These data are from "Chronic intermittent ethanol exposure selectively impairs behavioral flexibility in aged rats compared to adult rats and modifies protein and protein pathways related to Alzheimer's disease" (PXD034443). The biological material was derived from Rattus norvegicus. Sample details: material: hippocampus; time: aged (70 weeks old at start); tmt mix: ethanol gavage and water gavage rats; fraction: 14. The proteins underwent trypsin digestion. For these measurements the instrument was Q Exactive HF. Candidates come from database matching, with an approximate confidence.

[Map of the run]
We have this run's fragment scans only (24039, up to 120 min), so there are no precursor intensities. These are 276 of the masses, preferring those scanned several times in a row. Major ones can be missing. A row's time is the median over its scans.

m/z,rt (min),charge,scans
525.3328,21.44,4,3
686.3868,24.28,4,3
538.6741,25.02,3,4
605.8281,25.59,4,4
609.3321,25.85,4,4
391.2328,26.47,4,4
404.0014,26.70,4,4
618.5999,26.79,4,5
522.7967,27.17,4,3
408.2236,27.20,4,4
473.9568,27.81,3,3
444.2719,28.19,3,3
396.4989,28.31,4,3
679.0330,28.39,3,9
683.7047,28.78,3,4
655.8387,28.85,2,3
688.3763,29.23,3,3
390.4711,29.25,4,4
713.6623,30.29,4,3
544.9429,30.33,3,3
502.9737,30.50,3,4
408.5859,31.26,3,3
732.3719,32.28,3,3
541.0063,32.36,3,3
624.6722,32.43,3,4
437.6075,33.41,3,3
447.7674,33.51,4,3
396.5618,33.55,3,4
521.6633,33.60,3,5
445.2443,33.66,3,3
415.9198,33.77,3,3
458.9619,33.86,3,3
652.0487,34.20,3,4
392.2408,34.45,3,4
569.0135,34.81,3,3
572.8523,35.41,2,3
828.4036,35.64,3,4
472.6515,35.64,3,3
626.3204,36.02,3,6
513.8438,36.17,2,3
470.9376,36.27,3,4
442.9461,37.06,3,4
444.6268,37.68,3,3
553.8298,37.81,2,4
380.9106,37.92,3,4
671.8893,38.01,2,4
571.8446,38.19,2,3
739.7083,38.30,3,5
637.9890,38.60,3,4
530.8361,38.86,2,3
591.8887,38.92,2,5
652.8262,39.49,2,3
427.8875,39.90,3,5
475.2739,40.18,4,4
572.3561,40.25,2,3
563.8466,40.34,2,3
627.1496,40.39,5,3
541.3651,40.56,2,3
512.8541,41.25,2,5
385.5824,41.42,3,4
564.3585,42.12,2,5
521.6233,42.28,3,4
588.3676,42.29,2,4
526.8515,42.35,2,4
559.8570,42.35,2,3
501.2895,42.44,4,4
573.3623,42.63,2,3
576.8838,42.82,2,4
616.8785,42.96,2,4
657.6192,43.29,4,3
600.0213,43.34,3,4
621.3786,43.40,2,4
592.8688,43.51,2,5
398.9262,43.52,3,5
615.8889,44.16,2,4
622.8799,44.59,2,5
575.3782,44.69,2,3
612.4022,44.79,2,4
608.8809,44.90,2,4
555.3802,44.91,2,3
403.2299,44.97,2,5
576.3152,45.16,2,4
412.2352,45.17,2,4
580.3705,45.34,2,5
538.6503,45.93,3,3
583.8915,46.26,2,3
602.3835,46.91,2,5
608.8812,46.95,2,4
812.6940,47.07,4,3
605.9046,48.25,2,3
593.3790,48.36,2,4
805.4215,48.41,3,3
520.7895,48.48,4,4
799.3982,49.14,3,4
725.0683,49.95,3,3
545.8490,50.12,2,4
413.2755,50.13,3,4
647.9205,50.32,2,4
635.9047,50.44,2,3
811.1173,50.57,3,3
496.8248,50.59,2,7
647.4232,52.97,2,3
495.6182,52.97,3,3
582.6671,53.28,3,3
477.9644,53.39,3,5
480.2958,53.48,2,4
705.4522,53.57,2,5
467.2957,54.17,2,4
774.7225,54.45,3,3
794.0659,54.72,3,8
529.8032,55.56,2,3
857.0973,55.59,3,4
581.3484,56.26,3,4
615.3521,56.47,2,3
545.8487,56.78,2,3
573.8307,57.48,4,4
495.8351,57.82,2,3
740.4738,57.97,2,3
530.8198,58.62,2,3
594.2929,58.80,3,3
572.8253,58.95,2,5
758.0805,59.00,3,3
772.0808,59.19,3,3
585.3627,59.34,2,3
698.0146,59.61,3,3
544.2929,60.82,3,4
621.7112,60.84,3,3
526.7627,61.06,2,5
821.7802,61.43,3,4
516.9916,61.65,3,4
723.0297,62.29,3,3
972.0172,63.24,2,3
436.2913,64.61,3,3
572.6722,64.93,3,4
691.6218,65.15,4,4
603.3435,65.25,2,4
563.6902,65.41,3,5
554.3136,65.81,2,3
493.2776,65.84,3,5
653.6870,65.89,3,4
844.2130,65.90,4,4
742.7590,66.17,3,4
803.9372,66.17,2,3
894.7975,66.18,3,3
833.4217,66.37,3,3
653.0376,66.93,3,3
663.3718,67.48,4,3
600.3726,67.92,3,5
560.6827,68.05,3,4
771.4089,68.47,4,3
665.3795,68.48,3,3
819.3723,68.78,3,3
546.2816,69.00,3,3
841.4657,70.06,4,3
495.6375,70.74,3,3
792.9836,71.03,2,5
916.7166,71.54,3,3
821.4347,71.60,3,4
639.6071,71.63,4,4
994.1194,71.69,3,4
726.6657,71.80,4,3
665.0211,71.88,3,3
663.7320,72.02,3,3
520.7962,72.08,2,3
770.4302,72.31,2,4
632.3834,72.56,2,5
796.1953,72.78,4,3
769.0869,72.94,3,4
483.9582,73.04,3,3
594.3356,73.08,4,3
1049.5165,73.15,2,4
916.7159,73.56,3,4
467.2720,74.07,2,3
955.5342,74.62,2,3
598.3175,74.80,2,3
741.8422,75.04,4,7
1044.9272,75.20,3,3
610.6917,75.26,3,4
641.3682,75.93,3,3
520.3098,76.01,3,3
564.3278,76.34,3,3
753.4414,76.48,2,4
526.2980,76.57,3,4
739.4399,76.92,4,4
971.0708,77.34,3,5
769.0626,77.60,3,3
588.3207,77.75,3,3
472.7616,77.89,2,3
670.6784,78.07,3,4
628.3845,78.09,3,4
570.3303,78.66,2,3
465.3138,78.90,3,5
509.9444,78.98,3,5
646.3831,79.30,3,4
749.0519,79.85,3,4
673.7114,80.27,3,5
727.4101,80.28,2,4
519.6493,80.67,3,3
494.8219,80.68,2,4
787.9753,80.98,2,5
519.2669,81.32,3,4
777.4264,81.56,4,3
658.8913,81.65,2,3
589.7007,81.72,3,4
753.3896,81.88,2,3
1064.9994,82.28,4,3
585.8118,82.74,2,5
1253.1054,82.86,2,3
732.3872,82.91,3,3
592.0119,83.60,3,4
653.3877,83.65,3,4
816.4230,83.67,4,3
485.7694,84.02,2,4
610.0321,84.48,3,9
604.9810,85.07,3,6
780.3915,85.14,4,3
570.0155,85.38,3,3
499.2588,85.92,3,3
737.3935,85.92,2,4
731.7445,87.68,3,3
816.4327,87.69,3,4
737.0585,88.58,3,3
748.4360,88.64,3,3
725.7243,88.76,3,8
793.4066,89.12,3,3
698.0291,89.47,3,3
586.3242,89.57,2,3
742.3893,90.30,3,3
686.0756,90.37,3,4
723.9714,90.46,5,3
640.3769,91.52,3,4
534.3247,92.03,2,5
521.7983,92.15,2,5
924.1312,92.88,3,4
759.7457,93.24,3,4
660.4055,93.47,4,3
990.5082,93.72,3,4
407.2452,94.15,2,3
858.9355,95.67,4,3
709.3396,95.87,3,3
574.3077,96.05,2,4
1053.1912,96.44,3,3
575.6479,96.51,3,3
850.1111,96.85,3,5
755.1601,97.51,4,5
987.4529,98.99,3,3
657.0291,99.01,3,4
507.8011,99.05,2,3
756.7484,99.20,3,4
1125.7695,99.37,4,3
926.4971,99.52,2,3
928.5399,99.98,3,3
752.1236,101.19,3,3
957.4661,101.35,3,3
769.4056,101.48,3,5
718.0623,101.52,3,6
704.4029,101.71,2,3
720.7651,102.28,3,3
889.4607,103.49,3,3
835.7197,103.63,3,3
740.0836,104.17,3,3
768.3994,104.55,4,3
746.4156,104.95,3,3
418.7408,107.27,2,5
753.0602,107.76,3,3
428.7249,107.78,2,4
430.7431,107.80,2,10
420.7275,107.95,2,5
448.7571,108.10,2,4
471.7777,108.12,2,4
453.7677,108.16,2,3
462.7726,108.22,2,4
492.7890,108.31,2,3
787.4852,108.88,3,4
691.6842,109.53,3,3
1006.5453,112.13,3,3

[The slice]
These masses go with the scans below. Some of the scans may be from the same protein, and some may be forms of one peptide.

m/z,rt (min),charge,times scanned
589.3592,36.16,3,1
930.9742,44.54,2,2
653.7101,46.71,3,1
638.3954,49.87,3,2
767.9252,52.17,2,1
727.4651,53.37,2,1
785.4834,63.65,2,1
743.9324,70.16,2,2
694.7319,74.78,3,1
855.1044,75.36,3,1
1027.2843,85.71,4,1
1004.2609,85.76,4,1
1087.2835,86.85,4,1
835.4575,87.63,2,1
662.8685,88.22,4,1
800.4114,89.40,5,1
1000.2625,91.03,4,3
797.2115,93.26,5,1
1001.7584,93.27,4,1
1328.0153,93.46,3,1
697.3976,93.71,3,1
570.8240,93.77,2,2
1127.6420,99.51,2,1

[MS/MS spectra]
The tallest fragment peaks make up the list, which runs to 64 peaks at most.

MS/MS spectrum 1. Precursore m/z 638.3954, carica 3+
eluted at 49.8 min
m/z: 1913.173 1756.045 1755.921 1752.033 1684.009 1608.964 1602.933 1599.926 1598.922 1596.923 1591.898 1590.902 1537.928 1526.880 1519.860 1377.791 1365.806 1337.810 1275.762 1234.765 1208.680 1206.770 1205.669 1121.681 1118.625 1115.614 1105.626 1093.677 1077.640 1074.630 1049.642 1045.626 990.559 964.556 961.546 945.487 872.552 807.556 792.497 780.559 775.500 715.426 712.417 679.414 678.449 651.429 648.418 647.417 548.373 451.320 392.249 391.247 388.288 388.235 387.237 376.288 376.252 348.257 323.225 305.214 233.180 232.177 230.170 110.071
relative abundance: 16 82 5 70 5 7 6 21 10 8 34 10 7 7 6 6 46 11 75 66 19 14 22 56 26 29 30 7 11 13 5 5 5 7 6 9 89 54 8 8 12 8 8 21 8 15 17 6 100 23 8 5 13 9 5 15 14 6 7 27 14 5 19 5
Annotation: y1 (451.320); y2 (548.373); y3 (679.414); y4 (792.497); y7 (1105.626); y8 (1537.928); b1 (376.252); b5 (1121.681); b6 (1234.765); b7 (1365.806); y4-17(2+) (388.235); y6-18 (990.559); a1 (348.257); a2 (780.559); a6 (1206.770); a7 (1337.810); prec (1913.173); intact tag (305.214)
Match: (tmtpro)-AK(tmtpro)PSELMPK(tmtpro)
Match probability: 0.99

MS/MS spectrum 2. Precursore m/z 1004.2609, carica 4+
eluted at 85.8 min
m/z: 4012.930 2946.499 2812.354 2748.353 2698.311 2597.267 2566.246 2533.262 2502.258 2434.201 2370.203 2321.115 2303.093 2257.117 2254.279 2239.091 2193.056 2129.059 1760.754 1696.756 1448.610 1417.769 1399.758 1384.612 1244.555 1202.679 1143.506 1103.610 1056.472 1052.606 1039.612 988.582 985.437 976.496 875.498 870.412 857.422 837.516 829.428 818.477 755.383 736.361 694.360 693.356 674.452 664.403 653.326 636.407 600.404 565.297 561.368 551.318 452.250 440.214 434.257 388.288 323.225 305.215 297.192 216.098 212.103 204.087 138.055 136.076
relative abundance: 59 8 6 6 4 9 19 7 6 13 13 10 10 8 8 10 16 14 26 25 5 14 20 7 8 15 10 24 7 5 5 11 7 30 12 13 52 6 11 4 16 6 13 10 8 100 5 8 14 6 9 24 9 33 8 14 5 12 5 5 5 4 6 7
Annotation: y6 (755.383); y7 (870.412); y8 (985.437); y9 (1056.472); y10 (1143.506); y11 (1244.555); y13 (1448.610); y16 (1760.754); y17 (2193.056); y18 (2321.115); y19 (2434.201); y20 (2597.267); y21 (2698.311); y22 (2812.354); b1 (452.250); b2 (551.318); b3 (664.403); b5 (818.477); b6 (875.498); b7 (988.582); b8 (1103.610); b9 (1202.679); b11 (1417.769); b15 (2254.279); y13-64 (1384.612); y16-64 (1696.756); y17-64 (2129.059); y18-64 (2257.117); y18-18 (2303.093); y19-64 (2370.203); y20-64 (2533.262); y22-64 (2748.353); b3-64 (600.404); b8-64 (1039.612); b11-18 (1399.758); a3 (636.407); int PGG (212.103); int NT (216.098); int PGGID (440.214); int QK(tmtpro) (561.368); int LQK(tmtpro) (674.452); int YLQK(tmtpro) (837.516); imm(Y) (136.076); intact tag (305.215)
Match: (tmtpro)-M(ox)VIPGGIDVNTYLQK(tmtpro)PSQGM(ox)TSADDFFQGTR
Match probability: 0.99

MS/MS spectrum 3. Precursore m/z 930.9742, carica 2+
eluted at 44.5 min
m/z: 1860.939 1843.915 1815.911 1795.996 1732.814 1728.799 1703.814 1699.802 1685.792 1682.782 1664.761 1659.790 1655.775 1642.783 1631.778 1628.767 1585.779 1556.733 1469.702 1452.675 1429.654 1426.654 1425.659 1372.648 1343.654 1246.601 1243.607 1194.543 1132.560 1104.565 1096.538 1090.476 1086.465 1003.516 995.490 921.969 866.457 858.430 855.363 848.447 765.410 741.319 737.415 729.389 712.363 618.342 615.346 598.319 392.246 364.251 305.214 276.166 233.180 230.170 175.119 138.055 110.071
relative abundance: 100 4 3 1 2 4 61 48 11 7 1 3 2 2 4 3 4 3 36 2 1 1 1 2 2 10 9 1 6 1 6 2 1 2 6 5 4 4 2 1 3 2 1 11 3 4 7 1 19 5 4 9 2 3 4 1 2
Annotation: y1 (175.119); y2 (276.166); y5 (615.346); y6 (729.389); y7 (858.430); y8 (995.490); y9 (1096.538); y10 (1243.607); y11 (1372.648); y12 (1469.702); b1 (392.246); b3 (618.342); b4 (765.410); b5 (866.457); b6 (1003.516); b7 (1132.560); b8 (1246.601); b9 (1343.654); b11 (1585.779); y5-17 (598.319); y6-17 (712.363); y12-17 (1452.675); b5-18 (848.447); a1 (364.251); a4 (737.415); a7 (1104.565); prec-18(2+) (921.969); prec (1860.939); int PEFTHE (741.319); imm(H) (110.071); intact tag (305.214)
Match: (tmtpro)-SPEFTHENPLETR
Match probability: 0.99

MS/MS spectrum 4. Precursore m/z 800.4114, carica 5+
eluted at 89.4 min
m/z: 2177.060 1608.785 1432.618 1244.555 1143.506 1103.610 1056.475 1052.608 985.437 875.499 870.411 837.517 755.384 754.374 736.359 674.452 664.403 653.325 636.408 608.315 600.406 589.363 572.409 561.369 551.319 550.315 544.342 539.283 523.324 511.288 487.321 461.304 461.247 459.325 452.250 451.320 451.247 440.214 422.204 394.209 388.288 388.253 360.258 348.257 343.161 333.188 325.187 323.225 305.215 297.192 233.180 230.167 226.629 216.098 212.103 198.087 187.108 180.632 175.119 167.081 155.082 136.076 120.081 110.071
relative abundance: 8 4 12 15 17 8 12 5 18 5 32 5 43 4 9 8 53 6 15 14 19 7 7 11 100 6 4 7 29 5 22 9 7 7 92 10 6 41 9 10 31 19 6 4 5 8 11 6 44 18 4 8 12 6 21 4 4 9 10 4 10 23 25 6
Relative to scan 2, the neutral mass is about 15.99 Da lighter. The peaks in common include scan 2's b6, b8, y6, y7, y8, y9, y10 and y11. Moved by the same mass: scan 2's y13 to 1432.618, y17 to 2177.060.
Annotation: y1 (175.119); y3 (333.188); y4 (461.247); y5 (608.315); y6 (755.384); y7 (870.411); y8 (985.437); y9 (1056.475); y10 (1143.506); y11 (1244.555); y13 (1432.618); y17 (2177.060); b1 (452.250); b2 (551.319); b3 (664.403); b6 (875.499); b8 (1103.610); b2-64 (487.321); b3-64 (600.406); a2 (523.324); a3 (636.408); int PG (155.082); int NT-18 (198.087); int PGG (212.103); int NT (216.098); int IPGG (325.187); int GGID (343.161); int PGGID (440.214); int PGGIDV (539.283); int QK(tmtpro) (561.369); int LQK(tmtpro) (674.452); int YLQK(tmtpro) (837.517); imm(F) (120.081); imm(Y) (136.076); intact tag (305.215)
Match: (tmtpro)-M(ox)VIPGGIDVNTYLQK(tmtpro)PSQGMTSADDFFQGTR
Match probability: 0.99

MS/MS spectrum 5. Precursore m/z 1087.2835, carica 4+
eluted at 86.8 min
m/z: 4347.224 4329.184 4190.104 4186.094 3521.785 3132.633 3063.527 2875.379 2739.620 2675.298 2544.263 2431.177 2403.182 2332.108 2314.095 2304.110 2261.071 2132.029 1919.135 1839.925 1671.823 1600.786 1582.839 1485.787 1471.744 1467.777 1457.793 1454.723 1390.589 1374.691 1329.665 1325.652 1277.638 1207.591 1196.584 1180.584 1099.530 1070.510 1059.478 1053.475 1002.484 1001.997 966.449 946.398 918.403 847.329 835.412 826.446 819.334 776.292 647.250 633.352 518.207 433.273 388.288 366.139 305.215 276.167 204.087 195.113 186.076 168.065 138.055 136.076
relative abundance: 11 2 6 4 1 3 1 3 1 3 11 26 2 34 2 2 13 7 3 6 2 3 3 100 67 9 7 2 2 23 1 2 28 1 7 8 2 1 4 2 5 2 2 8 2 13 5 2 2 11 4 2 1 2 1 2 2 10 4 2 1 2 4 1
Annotation: y2 (276.167); y10 (1180.584); y11 (1277.638); y12 (1374.691); y13 (1471.744); y14 (1600.786); y15 (1671.823); b1 (433.273); b3 (633.352); b5 (835.412); b6 (966.449); b7 (1053.475); b8 (1485.787); b9 (1582.839); b11 (1839.925); b12(2+) (1001.997); b13 (2132.029); b14 (2261.071); b15 (2332.108); b16 (2431.177); b17 (2544.263); b18 (2675.298); b20 (2875.379); y13-17 (1454.723); y20-17(2+) (1099.530); b8-18 (1467.777); b15-18 (2314.095); a8 (1457.793); a15 (2304.110); a16 (2403.182); int PP (195.113); int PPC(cam)Y (518.207); int PPC(cam)YE (647.250); int PPC(cam)YEE (776.292); imm(Y) (136.076); intact tag (305.215)
Match: (tmtpro)-QAESDMSK(tmtpro)PPC(cam)YEEAVLMAEPPPPYSEVLTDTR
Match probability: 0.99

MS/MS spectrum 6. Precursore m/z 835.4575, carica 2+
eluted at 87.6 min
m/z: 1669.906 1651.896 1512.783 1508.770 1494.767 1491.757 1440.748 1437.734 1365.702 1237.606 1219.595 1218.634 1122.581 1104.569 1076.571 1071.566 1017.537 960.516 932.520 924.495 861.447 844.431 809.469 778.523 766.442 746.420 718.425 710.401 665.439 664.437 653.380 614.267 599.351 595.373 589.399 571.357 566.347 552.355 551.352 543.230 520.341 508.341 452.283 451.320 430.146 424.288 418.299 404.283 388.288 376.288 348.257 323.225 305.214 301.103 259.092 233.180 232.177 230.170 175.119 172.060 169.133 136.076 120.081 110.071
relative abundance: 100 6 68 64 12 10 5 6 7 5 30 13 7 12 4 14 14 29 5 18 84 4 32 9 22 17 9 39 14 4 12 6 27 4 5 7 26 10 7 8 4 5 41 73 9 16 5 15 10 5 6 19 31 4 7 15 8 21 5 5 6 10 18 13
Annotation: y1 (451.320); y2 (566.347); y3 (653.380); y4 (710.401); y5 (809.469); y6 (924.495); y7 (1071.566); y8 (1218.634); b1 (452.283); b2 (599.351); b3 (746.420); b4 (861.447); b5 (960.516); b6 (1017.537); b7 (1104.569); b8 (1219.595); a1 (424.288); a2 (571.357); a3 (718.425); a5 (932.520); a7 (1076.571); prec (1669.906); imm(F) (120.081); intact tag (305.214)
Match: (tmtpro)-FFFDVGSN(deam)K(tmtpro)
Match probability: 0.99

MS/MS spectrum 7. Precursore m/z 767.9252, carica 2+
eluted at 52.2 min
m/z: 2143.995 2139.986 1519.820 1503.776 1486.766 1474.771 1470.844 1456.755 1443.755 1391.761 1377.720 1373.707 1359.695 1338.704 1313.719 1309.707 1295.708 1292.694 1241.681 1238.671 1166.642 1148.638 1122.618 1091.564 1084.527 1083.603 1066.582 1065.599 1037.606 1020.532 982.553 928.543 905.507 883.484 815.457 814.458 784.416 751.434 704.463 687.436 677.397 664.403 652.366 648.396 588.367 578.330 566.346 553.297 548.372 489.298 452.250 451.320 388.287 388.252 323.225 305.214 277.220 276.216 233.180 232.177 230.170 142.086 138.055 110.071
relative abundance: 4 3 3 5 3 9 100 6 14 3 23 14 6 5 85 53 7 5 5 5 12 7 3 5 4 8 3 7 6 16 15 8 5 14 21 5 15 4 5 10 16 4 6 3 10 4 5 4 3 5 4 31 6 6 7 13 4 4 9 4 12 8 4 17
Annotation: y1 (451.320); y2 (566.346); y3 (784.416); y4 (883.484); y5 (982.553); y6 (1083.603); b1 (452.250); b2 (553.297); b3 (652.366); b4 (751.434); b6 (1084.527); y6-17 (1066.582); b2-64 (489.298); b3-64 (588.367); b4-64 (687.436); b5-64 (905.507); b6-64 (1020.532); intact tag (305.214)
Match: (tmtpro)-M(ox)TVVW(diox)DK(tmtpro)
Match probability: 0.90

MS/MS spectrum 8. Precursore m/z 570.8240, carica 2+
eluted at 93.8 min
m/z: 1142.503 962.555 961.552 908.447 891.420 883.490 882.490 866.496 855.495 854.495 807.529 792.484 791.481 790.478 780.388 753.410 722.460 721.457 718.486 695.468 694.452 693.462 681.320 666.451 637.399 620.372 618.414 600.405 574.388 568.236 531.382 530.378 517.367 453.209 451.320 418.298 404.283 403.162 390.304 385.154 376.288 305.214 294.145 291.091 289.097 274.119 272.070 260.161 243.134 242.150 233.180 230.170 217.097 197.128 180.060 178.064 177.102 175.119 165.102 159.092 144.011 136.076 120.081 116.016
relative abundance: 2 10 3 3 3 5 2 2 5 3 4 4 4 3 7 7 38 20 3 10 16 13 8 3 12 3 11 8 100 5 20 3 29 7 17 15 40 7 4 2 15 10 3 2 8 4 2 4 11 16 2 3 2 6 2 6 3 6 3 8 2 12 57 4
Annotation: y2 (260.161); b1 (404.283); b2 (517.367); b3 (574.388); b4 (721.457); y2-18 (242.150); y2-17 (243.134); y3-17 (403.162); a1 (376.288); a4 (693.462); int C(cam)Q (289.097); imm(F) (120.081); intact tag (305.214)
Match: (tmtpro)-VLGFC(cam)QL
Match probability: 0.90

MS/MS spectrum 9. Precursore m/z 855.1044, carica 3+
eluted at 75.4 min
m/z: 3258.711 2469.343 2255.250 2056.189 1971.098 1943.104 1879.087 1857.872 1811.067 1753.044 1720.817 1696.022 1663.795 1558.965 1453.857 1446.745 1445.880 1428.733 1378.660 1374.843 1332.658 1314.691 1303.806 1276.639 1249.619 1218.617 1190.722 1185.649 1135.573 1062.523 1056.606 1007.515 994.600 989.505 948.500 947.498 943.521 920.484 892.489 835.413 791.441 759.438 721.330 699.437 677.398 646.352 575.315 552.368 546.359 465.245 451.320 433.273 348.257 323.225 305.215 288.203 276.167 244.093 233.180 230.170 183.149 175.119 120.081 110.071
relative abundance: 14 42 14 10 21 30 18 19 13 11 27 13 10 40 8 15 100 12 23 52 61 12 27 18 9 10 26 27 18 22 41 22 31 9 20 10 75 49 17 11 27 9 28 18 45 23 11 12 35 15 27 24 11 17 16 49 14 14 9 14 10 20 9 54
Annotation: y1 (175.119); y2 (276.167); y5 (575.315); y6 (646.352); y7 (759.438); y9 (943.521); y10 (1056.606); y11 (1185.649); y12 (1314.691); y13 (1428.733); b1 (433.273); b2 (546.359); b3 (677.398); b4 (791.441); b5 (920.484); b6 (1007.515); b7 (1135.573); b8 (1249.619); b9 (1378.660); b6-18 (989.505); a5 (892.489); intact tag (305.215)
Match: (tmtpro)-QLMNQ(deam)SQNEELSPIAAVETR
Match probability: 0.95

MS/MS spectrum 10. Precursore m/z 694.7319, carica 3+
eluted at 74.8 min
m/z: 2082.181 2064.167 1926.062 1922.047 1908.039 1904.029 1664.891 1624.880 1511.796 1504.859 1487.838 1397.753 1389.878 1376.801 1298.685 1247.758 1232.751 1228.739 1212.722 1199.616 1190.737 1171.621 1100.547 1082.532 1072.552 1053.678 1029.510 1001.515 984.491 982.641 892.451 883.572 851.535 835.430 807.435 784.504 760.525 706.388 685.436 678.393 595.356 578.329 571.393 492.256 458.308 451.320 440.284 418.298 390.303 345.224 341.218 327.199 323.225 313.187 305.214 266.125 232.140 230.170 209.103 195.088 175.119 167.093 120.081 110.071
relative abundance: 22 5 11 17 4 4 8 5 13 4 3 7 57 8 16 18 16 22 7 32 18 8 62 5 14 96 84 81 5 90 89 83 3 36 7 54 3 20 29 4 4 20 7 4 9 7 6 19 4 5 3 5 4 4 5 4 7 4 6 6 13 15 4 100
Annotation: y1 (175.119); y2 (232.140); y3 (345.224); y4 (458.308); y5 (571.393); y6 (685.436); y7 (784.504); y8 (883.572); y9 (982.641); y10 (1053.678); y11 (1190.737); y12 (1247.758); y13 (1376.801); y14 (1504.859); y15 (1664.891); b1 (418.298); b2 (578.329); b3 (706.388); b4 (835.430); b5 (892.451); b6 (1029.510); b7 (1100.547); b8 (1199.616); b9 (1298.685); b10 (1397.753); b11 (1511.796); b12 (1624.880); y14-17 (1487.838); b7-18 (1082.532); a1 (390.303); a3 (678.393); a4 (807.435); a6 (1001.515); a7 (1072.552); a8 (1171.621); prec (2082.181); int GH-28 (167.093); int GH (195.088); int HA (209.103); int GHA (266.125); int VVN (313.187); int NIL (341.218); int VNIL (440.284); imm(H) (110.071); intact tag (305.214)
Match: (tmtpro)-LC(cam)QEGHAVVVNILIGR
Match probability: 0.99

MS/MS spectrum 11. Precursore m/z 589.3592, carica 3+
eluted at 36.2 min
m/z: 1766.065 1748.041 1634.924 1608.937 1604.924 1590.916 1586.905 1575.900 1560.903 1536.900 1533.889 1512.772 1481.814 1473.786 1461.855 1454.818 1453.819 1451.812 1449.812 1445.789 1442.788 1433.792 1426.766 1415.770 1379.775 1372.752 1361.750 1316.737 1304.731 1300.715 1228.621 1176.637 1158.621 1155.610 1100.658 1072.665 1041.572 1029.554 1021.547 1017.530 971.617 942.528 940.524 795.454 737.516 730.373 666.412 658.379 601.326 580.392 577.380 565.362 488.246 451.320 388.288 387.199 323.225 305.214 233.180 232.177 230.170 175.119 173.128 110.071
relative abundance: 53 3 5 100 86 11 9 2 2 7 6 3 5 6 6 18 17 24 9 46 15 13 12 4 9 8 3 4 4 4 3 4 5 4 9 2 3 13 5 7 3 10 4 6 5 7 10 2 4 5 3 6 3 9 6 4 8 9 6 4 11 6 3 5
Annotation: y1 (451.320); y2 (565.362); y3 (666.412); y4 (795.454); y5 (942.528); y6 (1029.554); b1 (737.516); b3 (971.617); b4 (1100.658); b6(2+) (658.379); a4 (1072.665); prec (1766.065); intact tag (305.214)
Match: (tmtpro)-K(tmtpro)SFETNK(tmtpro)
Match probability: 0.90

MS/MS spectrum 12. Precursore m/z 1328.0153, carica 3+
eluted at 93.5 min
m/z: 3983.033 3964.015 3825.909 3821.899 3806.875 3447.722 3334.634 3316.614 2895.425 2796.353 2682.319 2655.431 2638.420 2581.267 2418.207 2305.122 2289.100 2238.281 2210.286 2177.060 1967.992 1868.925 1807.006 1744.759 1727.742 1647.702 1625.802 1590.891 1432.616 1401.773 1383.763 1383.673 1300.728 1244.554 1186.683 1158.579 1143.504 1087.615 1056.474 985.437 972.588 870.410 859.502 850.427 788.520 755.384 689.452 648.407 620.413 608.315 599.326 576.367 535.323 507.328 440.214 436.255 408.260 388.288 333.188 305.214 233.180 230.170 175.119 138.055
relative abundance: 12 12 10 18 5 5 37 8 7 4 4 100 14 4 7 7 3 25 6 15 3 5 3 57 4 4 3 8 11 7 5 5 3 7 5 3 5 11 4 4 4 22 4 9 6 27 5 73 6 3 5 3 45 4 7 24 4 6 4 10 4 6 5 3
Relative to scan 4, the neutral mass is about 16.00 Da lighter. The peaks in common include that scan's y6, y7, y8, y9, y10, y11, y13 and y17. Shifted by that mass: that scan's b1 to 436.255, b2 to 535.323, b3 to 648.407, b6 to 859.502, b8 to 1087.615.
Annotation: y1 (175.119); y3 (333.188); y5 (608.315); y6 (755.384); y7 (870.410); y8 (985.437); y9 (1056.474); y10 (1143.504); y11 (1244.554); y13 (1432.616); y15 (1647.702); y16 (1744.759); y17 (2177.060); y18 (2305.122); y19 (2418.207); y20 (2581.267); y21 (2682.319); y22 (2796.353); y23 (2895.425); y28 (3334.634); y29 (3447.722); b1 (436.255); b2 (535.323); b3 (648.407); b6 (859.502); b7 (972.588); b8 (1087.615); b9 (1186.683); b10 (1300.728); b11 (1401.773); b15 (2238.281); y16-17 (1727.742); y28-18 (3316.614); b11-18 (1383.763); a1 (408.260); a2 (507.328); a3 (620.413); a15 (2210.286); int PGGID (440.214); intact tag (305.214)
Match: (tmtpro)-MVIPGGIDVNTYLQK(tmtpro)PSQGMTSADDFFQGTR
Match probability: 0.99

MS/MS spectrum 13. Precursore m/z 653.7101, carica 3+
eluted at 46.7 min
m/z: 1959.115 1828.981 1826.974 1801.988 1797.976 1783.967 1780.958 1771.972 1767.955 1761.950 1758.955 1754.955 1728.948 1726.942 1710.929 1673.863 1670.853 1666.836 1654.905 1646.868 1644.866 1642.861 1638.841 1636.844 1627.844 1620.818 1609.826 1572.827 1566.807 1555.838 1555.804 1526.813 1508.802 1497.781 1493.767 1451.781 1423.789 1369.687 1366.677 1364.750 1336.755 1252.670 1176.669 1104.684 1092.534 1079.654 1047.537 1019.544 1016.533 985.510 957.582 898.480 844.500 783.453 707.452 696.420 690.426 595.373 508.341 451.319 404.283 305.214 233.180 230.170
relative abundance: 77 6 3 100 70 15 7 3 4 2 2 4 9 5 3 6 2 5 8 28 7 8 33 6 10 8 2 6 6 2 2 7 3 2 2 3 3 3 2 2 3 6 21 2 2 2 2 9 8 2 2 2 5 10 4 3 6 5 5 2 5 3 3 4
Annotation: y1 (451.319); y2 (508.341); y3 (595.373); y4 (696.420); y5 (783.453); y6 (898.480); y7 (985.510); y10 (1252.670); y12 (1555.838); b1 (404.283); b3 (707.452); b8 (1176.669); b10 (1364.750); b11 (1451.781); b12 (1508.802); b3-17 (690.426); b5-17 (844.500); b6-17 (957.582); a10 (1336.755); a11 (1423.789); prec (1959.115); intact tag (305.214)
Match: (tmtpro)-VFRPGLSDSTSGK(tmtpro)
Match probability: 0.90

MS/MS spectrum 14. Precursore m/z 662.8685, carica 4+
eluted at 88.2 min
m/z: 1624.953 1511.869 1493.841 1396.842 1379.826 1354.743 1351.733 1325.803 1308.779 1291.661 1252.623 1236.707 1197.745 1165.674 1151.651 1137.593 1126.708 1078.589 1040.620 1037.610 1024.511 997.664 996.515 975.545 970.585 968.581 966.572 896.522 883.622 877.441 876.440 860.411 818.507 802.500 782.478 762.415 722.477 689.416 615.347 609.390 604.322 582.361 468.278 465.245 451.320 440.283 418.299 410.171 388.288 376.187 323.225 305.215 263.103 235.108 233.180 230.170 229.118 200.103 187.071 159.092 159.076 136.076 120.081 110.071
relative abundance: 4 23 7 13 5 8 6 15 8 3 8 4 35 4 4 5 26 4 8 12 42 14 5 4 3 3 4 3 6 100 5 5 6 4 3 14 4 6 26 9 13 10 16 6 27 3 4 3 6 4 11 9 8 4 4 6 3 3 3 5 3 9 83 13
Annotation: y1 (451.320); y2 (883.622); y3 (997.664); y4 (1126.708); y5 (1197.745); y6 (1325.803); y7 (1396.842); y8 (1511.869); y9 (1624.953); b1 (468.278); b2 (615.347); b3 (762.415); b4 (877.441); b5 (1024.511); b6 (1137.593); b7 (1252.623); y6-17 (1308.779); y7-17 (1379.826); a1 (440.283); a5 (996.515); int DA-28 (159.076); int DA (187.071); int AQ (200.103); int LD (229.118); int FD-28 (235.108); int FD (263.103); int DFL (376.187); int FFD (410.171); imm(F) (120.081); imm(Y) (136.076); intact tag (305.215)
Match: (tmtpro)-YFFDFLDAQAENK(tmtpro)K(tmtpro)
Match probability: 0.99

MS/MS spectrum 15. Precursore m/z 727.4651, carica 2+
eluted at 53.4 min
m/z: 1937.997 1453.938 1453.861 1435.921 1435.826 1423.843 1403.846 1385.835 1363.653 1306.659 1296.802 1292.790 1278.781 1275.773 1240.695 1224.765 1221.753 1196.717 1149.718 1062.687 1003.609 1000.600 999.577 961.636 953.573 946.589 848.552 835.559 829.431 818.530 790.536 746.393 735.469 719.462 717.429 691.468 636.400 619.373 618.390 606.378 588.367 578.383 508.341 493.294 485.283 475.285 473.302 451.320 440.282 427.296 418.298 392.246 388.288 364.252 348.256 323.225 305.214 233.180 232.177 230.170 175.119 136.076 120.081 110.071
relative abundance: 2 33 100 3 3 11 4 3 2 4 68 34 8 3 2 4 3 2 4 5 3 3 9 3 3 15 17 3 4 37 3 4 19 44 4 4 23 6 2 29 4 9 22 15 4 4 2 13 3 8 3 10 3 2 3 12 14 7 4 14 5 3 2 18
Annotation: y1 (451.320); y2 (508.341); y3 (636.400); y4 (735.469); y5 (848.552); y6 (961.636); y7 (1062.687); b1 (392.246); b2 (493.294); b3 (606.378); b4 (719.462); b5 (818.530); b6 (946.589); b7 (1003.609); y3-18 (618.390); y3-17 (619.373); b2-18 (475.285); b3-18 (588.367); a1 (364.252); a3 (578.383); a4 (691.468); a5 (790.536); intact tag (305.214)
Match: (tmtpro)-STILVQGK(tmtpro)
Match probability: 0.99

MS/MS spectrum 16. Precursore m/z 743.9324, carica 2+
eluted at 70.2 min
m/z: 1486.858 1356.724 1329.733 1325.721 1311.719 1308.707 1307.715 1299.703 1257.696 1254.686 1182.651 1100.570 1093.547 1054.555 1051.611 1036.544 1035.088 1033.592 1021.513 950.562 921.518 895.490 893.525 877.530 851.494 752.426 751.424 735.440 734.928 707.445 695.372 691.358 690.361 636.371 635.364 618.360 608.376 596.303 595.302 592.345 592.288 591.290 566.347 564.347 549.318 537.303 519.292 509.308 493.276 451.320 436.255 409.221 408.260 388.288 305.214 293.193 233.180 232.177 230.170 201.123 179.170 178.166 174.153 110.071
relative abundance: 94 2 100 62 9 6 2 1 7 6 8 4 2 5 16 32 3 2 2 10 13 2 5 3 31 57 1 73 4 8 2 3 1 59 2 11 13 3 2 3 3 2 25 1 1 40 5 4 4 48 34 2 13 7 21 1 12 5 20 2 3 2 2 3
Against scan 7, the neutral mass is about 47.99 Da lighter. The peaks in common include scan 7's y1 and y2. Shifted by that mass: scan 7's b6 to 1036.544.
Annotation: y1 (451.320); y2 (566.347); y3 (752.426); y4 (851.494); y5 (950.562); y6 (1051.611); b1 (436.255); b2 (537.303); b3 (636.371); b4 (735.440); b5 (921.518); b6 (1036.544); y2-17 (549.318); y6-18 (1033.592); b2-18 (519.292); b3-18 (618.360); a1 (408.260); a2 (509.308); a3 (608.376); a4 (707.445); a5 (893.525); prec-18(2+) (734.928); prec (1486.858); int TV (201.123); intact tag (305.214)
Match: (tmtpro)-MTVVWDK(tmtpro)
Match probability: 0.99

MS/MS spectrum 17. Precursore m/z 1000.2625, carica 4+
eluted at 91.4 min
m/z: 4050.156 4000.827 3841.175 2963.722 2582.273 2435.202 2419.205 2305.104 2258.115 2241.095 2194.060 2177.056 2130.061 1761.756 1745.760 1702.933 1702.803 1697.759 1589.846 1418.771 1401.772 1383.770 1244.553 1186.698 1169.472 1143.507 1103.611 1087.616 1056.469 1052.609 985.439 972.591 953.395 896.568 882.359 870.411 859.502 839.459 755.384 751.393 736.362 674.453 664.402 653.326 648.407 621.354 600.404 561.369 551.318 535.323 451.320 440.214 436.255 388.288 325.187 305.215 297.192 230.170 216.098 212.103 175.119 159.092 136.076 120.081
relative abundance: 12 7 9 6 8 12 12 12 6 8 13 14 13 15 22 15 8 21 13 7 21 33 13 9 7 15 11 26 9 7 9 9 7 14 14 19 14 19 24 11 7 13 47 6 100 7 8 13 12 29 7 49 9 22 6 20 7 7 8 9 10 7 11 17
The same neutral mass as scan 4, at another charge, but 2 min later. A modification may sit on another residue here, which would move the fragments between the two sites. The peaks in common include scan 4's y1, y6, y7, y8, y9, y10 and y11.
Annotation: y1 (175.119); y6 (755.384); y7 (870.411); y8 (985.439); y9 (1056.469); y10 (1143.507); y11 (1244.553); b1 (436.255); b2 (535.323); b3 (648.407); b6 (859.502); b7 (972.591); b8 (1087.616); b11 (1401.772); b11-18 (1383.770); int PGG (212.103); int IPGG (325.187); int PGGID (440.214); int LQK(tmtpro) (674.453); imm(F) (120.081); imm(Y) (136.076); intact tag (305.215)
Match: (tmtpro)-MVIPGGIDVNTYLQK(tmtpro)PSQGM(ox)TSADDFFQGTR
Match probability: 0.99

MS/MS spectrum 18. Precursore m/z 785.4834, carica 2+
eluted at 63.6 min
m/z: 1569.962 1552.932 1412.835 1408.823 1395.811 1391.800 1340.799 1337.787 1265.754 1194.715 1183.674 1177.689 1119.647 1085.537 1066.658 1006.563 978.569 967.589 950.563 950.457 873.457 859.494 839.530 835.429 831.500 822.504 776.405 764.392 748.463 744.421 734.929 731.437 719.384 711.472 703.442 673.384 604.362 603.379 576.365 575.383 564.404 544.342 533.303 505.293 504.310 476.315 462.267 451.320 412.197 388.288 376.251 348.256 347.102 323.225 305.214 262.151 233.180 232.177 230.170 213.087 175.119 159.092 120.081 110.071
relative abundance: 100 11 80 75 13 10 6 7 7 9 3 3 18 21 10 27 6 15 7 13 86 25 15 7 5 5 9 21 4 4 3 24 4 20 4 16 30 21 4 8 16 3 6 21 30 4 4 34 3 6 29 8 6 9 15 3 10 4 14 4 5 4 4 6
Annotation: y1 (451.320); y2 (564.404); y3 (711.472); y4 (839.530); y5 (967.589); y6 (1066.658); y7 (1194.715); b1 (376.251); b2 (504.310); b3 (603.379); b4 (731.437); b5 (859.494); b6 (1006.563); b7 (1119.647); y4-17 (822.504); y5-17 (950.563); y7-17 (1177.689); a1 (348.256); a2 (476.315); a3 (575.383); a4 (703.442); a5 (831.500); a6 (978.569); prec (1569.962); imm(F) (120.081); intact tag (305.214)
Match: (tmtpro)-AQVQQFLK(tmtpro)
Match probability: 0.99
Another precursor seems to contribute: (tmtpro)-AEVC(cam)ADC(cam)SAPDPGWASISR [z=3] - y1 (175.119); y2 (262.151); y4 (462.267); b2 (505.293); y5 (533.303); b3 (604.362); y6 (719.384); b4 (764.392); y7 (776.405); b5 (835.429); y8 (873.457); b6 (950.457); y10 (1085.537)

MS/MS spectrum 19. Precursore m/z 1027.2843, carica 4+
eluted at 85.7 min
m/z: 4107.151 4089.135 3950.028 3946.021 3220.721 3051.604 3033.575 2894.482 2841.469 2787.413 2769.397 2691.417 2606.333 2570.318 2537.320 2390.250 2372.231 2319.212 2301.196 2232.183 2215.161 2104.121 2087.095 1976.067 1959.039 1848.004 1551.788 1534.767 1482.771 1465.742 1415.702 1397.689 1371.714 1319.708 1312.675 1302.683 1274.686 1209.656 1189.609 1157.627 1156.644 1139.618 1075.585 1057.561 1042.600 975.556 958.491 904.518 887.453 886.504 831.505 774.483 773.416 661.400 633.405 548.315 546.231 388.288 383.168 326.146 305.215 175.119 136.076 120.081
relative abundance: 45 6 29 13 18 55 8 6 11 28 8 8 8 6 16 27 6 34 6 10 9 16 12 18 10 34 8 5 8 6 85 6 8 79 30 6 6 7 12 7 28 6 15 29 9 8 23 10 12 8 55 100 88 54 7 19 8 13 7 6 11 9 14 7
Annotation: y1 (175.119); y7 (773.416); y8 (886.504); y11 (1189.609); y13 (1415.702); y14 (1848.004); y15 (1976.067); y16 (2104.121); y17 (2232.183); y18 (2319.212); y19 (2390.250); y20 (2537.320); y21(2+) (1312.675); y22 (2787.413); b2 (548.315); b3 (661.400); b4 (774.483); b5 (831.505); b7 (1042.600); b8 (1156.644); b9 (1319.708); b10 (1482.771); b18 (2691.417); y10-17 (1057.561); y13-18 (1397.689); y15-17 (1959.039); y16-17 (2087.095); y17-17 (2215.161); y18-18 (2301.196); y19-18 (2372.231); y21-18 (2606.333); y22-18 (2769.397); b8-17 (1139.618); b9-17 (1302.683); b10-17 (1465.742); b11-18 (1551.788); a3 (633.405); int PNN (326.146); int GPNN (383.168); imm(F) (120.081); imm(Y) (136.076); intact tag (305.215)
Match: (tmtpro)-GWLLGPNNYYSFASQQQK(tmtpro)PEDSTIPSTELAR
Match probability: 0.99

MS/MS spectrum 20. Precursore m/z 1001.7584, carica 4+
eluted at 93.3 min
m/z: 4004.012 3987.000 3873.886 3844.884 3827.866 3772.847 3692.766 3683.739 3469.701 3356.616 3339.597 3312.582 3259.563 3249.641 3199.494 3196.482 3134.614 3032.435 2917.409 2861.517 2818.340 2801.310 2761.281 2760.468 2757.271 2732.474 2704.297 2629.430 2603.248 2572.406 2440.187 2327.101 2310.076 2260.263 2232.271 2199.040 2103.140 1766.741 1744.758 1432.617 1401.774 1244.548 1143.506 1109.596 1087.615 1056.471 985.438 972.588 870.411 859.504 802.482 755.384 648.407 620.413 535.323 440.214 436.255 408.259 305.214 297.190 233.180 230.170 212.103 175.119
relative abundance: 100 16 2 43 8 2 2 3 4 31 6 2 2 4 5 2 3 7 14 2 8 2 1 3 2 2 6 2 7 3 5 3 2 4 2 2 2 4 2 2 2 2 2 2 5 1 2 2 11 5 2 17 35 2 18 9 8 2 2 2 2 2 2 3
Annotation: none
Match: unidentified

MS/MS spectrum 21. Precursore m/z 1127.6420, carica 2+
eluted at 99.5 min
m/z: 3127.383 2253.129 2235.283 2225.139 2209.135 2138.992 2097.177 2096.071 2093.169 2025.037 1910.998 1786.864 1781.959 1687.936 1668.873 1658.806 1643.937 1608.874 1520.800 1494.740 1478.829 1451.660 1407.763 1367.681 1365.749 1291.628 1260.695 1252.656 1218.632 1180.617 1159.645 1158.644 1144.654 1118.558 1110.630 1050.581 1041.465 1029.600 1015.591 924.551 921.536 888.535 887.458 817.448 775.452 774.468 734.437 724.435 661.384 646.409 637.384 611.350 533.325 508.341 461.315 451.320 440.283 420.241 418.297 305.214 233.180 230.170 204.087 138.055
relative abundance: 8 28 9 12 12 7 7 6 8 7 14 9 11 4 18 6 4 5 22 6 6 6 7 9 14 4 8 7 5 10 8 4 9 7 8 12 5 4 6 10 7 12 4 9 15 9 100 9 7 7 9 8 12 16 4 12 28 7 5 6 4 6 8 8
Annotation: y1 (451.320); y2 (611.350); y3 (724.435); y5 (924.551); y6 (1110.630); y11 (1608.874); b1 (420.241); b2 (533.325); b3 (646.409); b4 (775.452); b5 (888.535); b8 (1144.654); b12 (1643.937); intact tag (305.214)
Match: (tmtpro)-DILEIGAQWSILC(cam)K(tmtpro)
Match probability: 0.99

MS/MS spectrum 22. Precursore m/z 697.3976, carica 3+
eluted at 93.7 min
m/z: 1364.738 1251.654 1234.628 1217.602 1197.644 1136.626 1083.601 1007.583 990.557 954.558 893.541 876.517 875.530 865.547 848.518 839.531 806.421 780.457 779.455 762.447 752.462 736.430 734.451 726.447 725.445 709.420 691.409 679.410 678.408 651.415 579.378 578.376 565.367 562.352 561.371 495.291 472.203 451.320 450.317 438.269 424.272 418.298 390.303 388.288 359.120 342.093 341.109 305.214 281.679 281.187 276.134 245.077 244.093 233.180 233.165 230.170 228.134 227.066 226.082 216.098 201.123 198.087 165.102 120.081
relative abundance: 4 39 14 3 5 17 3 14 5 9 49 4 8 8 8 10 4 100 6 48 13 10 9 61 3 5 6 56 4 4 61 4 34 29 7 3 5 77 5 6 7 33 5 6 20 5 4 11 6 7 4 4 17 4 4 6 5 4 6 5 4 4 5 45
Annotation: y1 (451.320); y2 (579.378); y3 (726.447); y4 (839.531); y5 (954.558); y6 (1083.601); y7 (1197.644); b1 (418.298); b2 (565.367); b3 (679.410); b4 (780.457); b5 (893.541); b6 (1007.583); b7 (1136.626); b8 (1251.654); b9 (1364.738); y2-18 (561.371); y2-17 (562.352); y2-17(2+) (281.679); y3-17 (709.420); b4-18 (762.447); b5-18 (875.530); b5-17 (876.517); b6-17 (990.557); b8-17 (1234.628); a1 (390.303); a3 (651.415); a4 (752.462); a5 (865.547); int NT-18 (198.087); int NT (216.098); int NE-18 (226.082); int ED-18 (227.066); int LN (228.134); int NE (244.093); int ED (245.077); int FQ (276.134); int NED-18 (341.109); int NED (359.120); int LNED (472.203); imm(F) (120.081); intact tag (305.214)
Match: (tmtpro)-LFNTLNEDLFQK(tmtpro)
Match probability: 0.99

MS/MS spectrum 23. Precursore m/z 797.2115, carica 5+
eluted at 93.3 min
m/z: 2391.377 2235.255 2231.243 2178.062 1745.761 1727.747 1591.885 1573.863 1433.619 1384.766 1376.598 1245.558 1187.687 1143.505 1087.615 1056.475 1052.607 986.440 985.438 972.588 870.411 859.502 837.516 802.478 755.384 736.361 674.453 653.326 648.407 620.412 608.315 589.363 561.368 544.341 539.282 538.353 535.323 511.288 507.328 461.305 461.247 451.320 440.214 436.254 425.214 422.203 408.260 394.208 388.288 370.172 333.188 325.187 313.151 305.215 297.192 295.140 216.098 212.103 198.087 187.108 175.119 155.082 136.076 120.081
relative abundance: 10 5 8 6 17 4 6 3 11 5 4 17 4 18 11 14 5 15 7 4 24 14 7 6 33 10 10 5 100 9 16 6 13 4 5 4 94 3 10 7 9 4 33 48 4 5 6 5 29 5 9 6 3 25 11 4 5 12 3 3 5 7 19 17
The same neutral mass as scan 12, in a different charge state and at about the same time. Shared peaks include scan 12's y1, y3, y5, y6, y7, y8, y9 and y10.
Annotation: y1 (175.119); y3 (333.188); y4 (461.247); y5 (608.315); y6 (755.384); y7 (870.411); y8 (985.438); y9 (1056.475); y10 (1143.505); b1 (436.254); b2 (535.323); b3 (648.407); b5 (802.478); b6 (859.502); b7 (972.588); b8 (1087.615); y16-17 (1727.747); a1 (408.260); a2 (507.328); a3 (620.412); int PG (155.082); int NT-18 (198.087); int PGG (212.103); int NT (216.098); int PSQ-18 (295.140); int PSQ (313.151); int IPGG (325.187); int PSQG (370.172); int PGGID (440.214); int PGGIDV (539.282); int QK(tmtpro) (561.368); int LQK(tmtpro) (674.453); int YLQK(tmtpro) (837.516); imm(F) (120.081); imm(Y) (136.076); intact tag (305.215)
Match: (tmtpro)-MVIPGGIDVNTYLQK(tmtpro)PSQGMTSADDFFQGTR
Match probability: 0.99

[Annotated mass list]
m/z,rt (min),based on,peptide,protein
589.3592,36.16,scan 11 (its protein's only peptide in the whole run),(tmtpro)-K(tmtpro)SFETNK(tmtpro),Plekhd1 (rests on one peptide)
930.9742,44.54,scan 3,(tmtpro)-SPEFTHENPLETR,Atp1a2
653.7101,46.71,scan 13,(tmtpro)-VFRPGLSDSTSGK(tmtpro),Hspa13
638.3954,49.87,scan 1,(tmtpro)-AK(tmtpro)PSELMPK(tmtpro),Washc5
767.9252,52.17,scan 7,(tmtpro)-M(ox)TVVW(diox)DK(tmtpro),Crmp1
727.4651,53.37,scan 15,(tmtpro)-STILVQGK(tmtpro),Atp1a2
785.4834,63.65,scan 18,(tmtpro)-AQVQQFLK(tmtpro),Washc5
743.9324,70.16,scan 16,(tmtpro)-MTVVWDK(tmtpro),Crmp1
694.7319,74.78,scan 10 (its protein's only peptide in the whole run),(tmtpro)-LC(cam)QEGHAVVVNILIGR,Ilvbl (rests on one peptide)
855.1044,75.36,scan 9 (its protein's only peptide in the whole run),(tmtpro)-QLMNQ(deam)SQNEELSPIAAVETR,Cep97 (rests on one peptide)
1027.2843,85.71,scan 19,(tmtpro)-GWLLGPNNYYSFASQQQK(tmtpro)PEDSTIPSTELAR,Psmd8
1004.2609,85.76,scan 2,(tmtpro)-M(ox)VIPGGIDVNTYLQK(tmtpro)PSQGM(ox)TSADDFFQGTR,Crmp1
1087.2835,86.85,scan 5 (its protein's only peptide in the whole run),(tmtpro)-QAESDMSK(tmtpro)PPC(cam)YEEAVLMAEPPPPYSEVLTDTR,Prr7 (rests on one peptide)
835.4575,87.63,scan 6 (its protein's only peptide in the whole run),(tmtpro)-FFFDVGSN(deam)K(tmtpro),RCG49429 (A6J305) (rests on one peptide)
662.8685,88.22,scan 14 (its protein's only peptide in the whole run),(tmtpro)-YFFDFLDAQAENK(tmtpro)K(tmtpro),Plxnc1 (rests on one peptide)
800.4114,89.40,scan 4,(tmtpro)-M(ox)VIPGGIDVNTYLQK(tmtpro)PSQGMTSADDFFQGTR,Crmp1
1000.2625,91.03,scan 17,(tmtpro)-MVIPGGIDVNTYLQK(tmtpro)PSQGM(ox)TSADDFFQGTR,Crmp1
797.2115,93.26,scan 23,(tmtpro)-MVIPGGIDVNTYLQK(tmtpro)PSQGMTSADDFFQGTR,Crmp1
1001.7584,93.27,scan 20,no label,-
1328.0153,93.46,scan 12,(tmtpro)-MVIPGGIDVNTYLQK(tmtpro)PSQGMTSADDFFQGTR,Crmp1
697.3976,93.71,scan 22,(tmtpro)-LFNTLNEDLFQK(tmtpro),Hspa13
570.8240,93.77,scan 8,(tmtpro)-VLGFC(cam)QL,Atp1a2 (or a close relative)
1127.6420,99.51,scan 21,(tmtpro)-DILEIGAQWSILC(cam)K(tmtpro),Psmd8

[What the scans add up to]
- Scans 1 and 18: 2 peptides of WASH complex subunit 5 (Washc5, A0A8I6AFP0). These scans cover residues 339-346 and 732-740 of its 1161 residues.
- Scans 2, 4, 7, 12, 16, 17 and 23: 2 peptides of Dihydropyrimidinase-related protein 1 (Crmp1, Q62950). These scans cover residues 64-94 and 362-368 of its 572 residues.
- Scans 3, 8 and 15: 3 peptides of Sodium/potassium-transporting ATPase subunit alpha-2 (Atp1a2, P06686). These scans cover residues 226-238, 516-523 and 549-555 of its 1020 residues. 1 of the peptides could also come from a close relative.
- Scans 13 and 22: 2 peptides of Heat shock 70 kDa protein 13 (Hspa13, O35162). These scans cover residues 344-356 and 369-380 of its 471 residues.
- Scans 19 and 21: 2 peptides of 26S proteasome non-ATPase regulatory subunit 8 (Psmd8, F1LMQ3). These scans cover residues 149-162 and 310-340 of its 353 residues.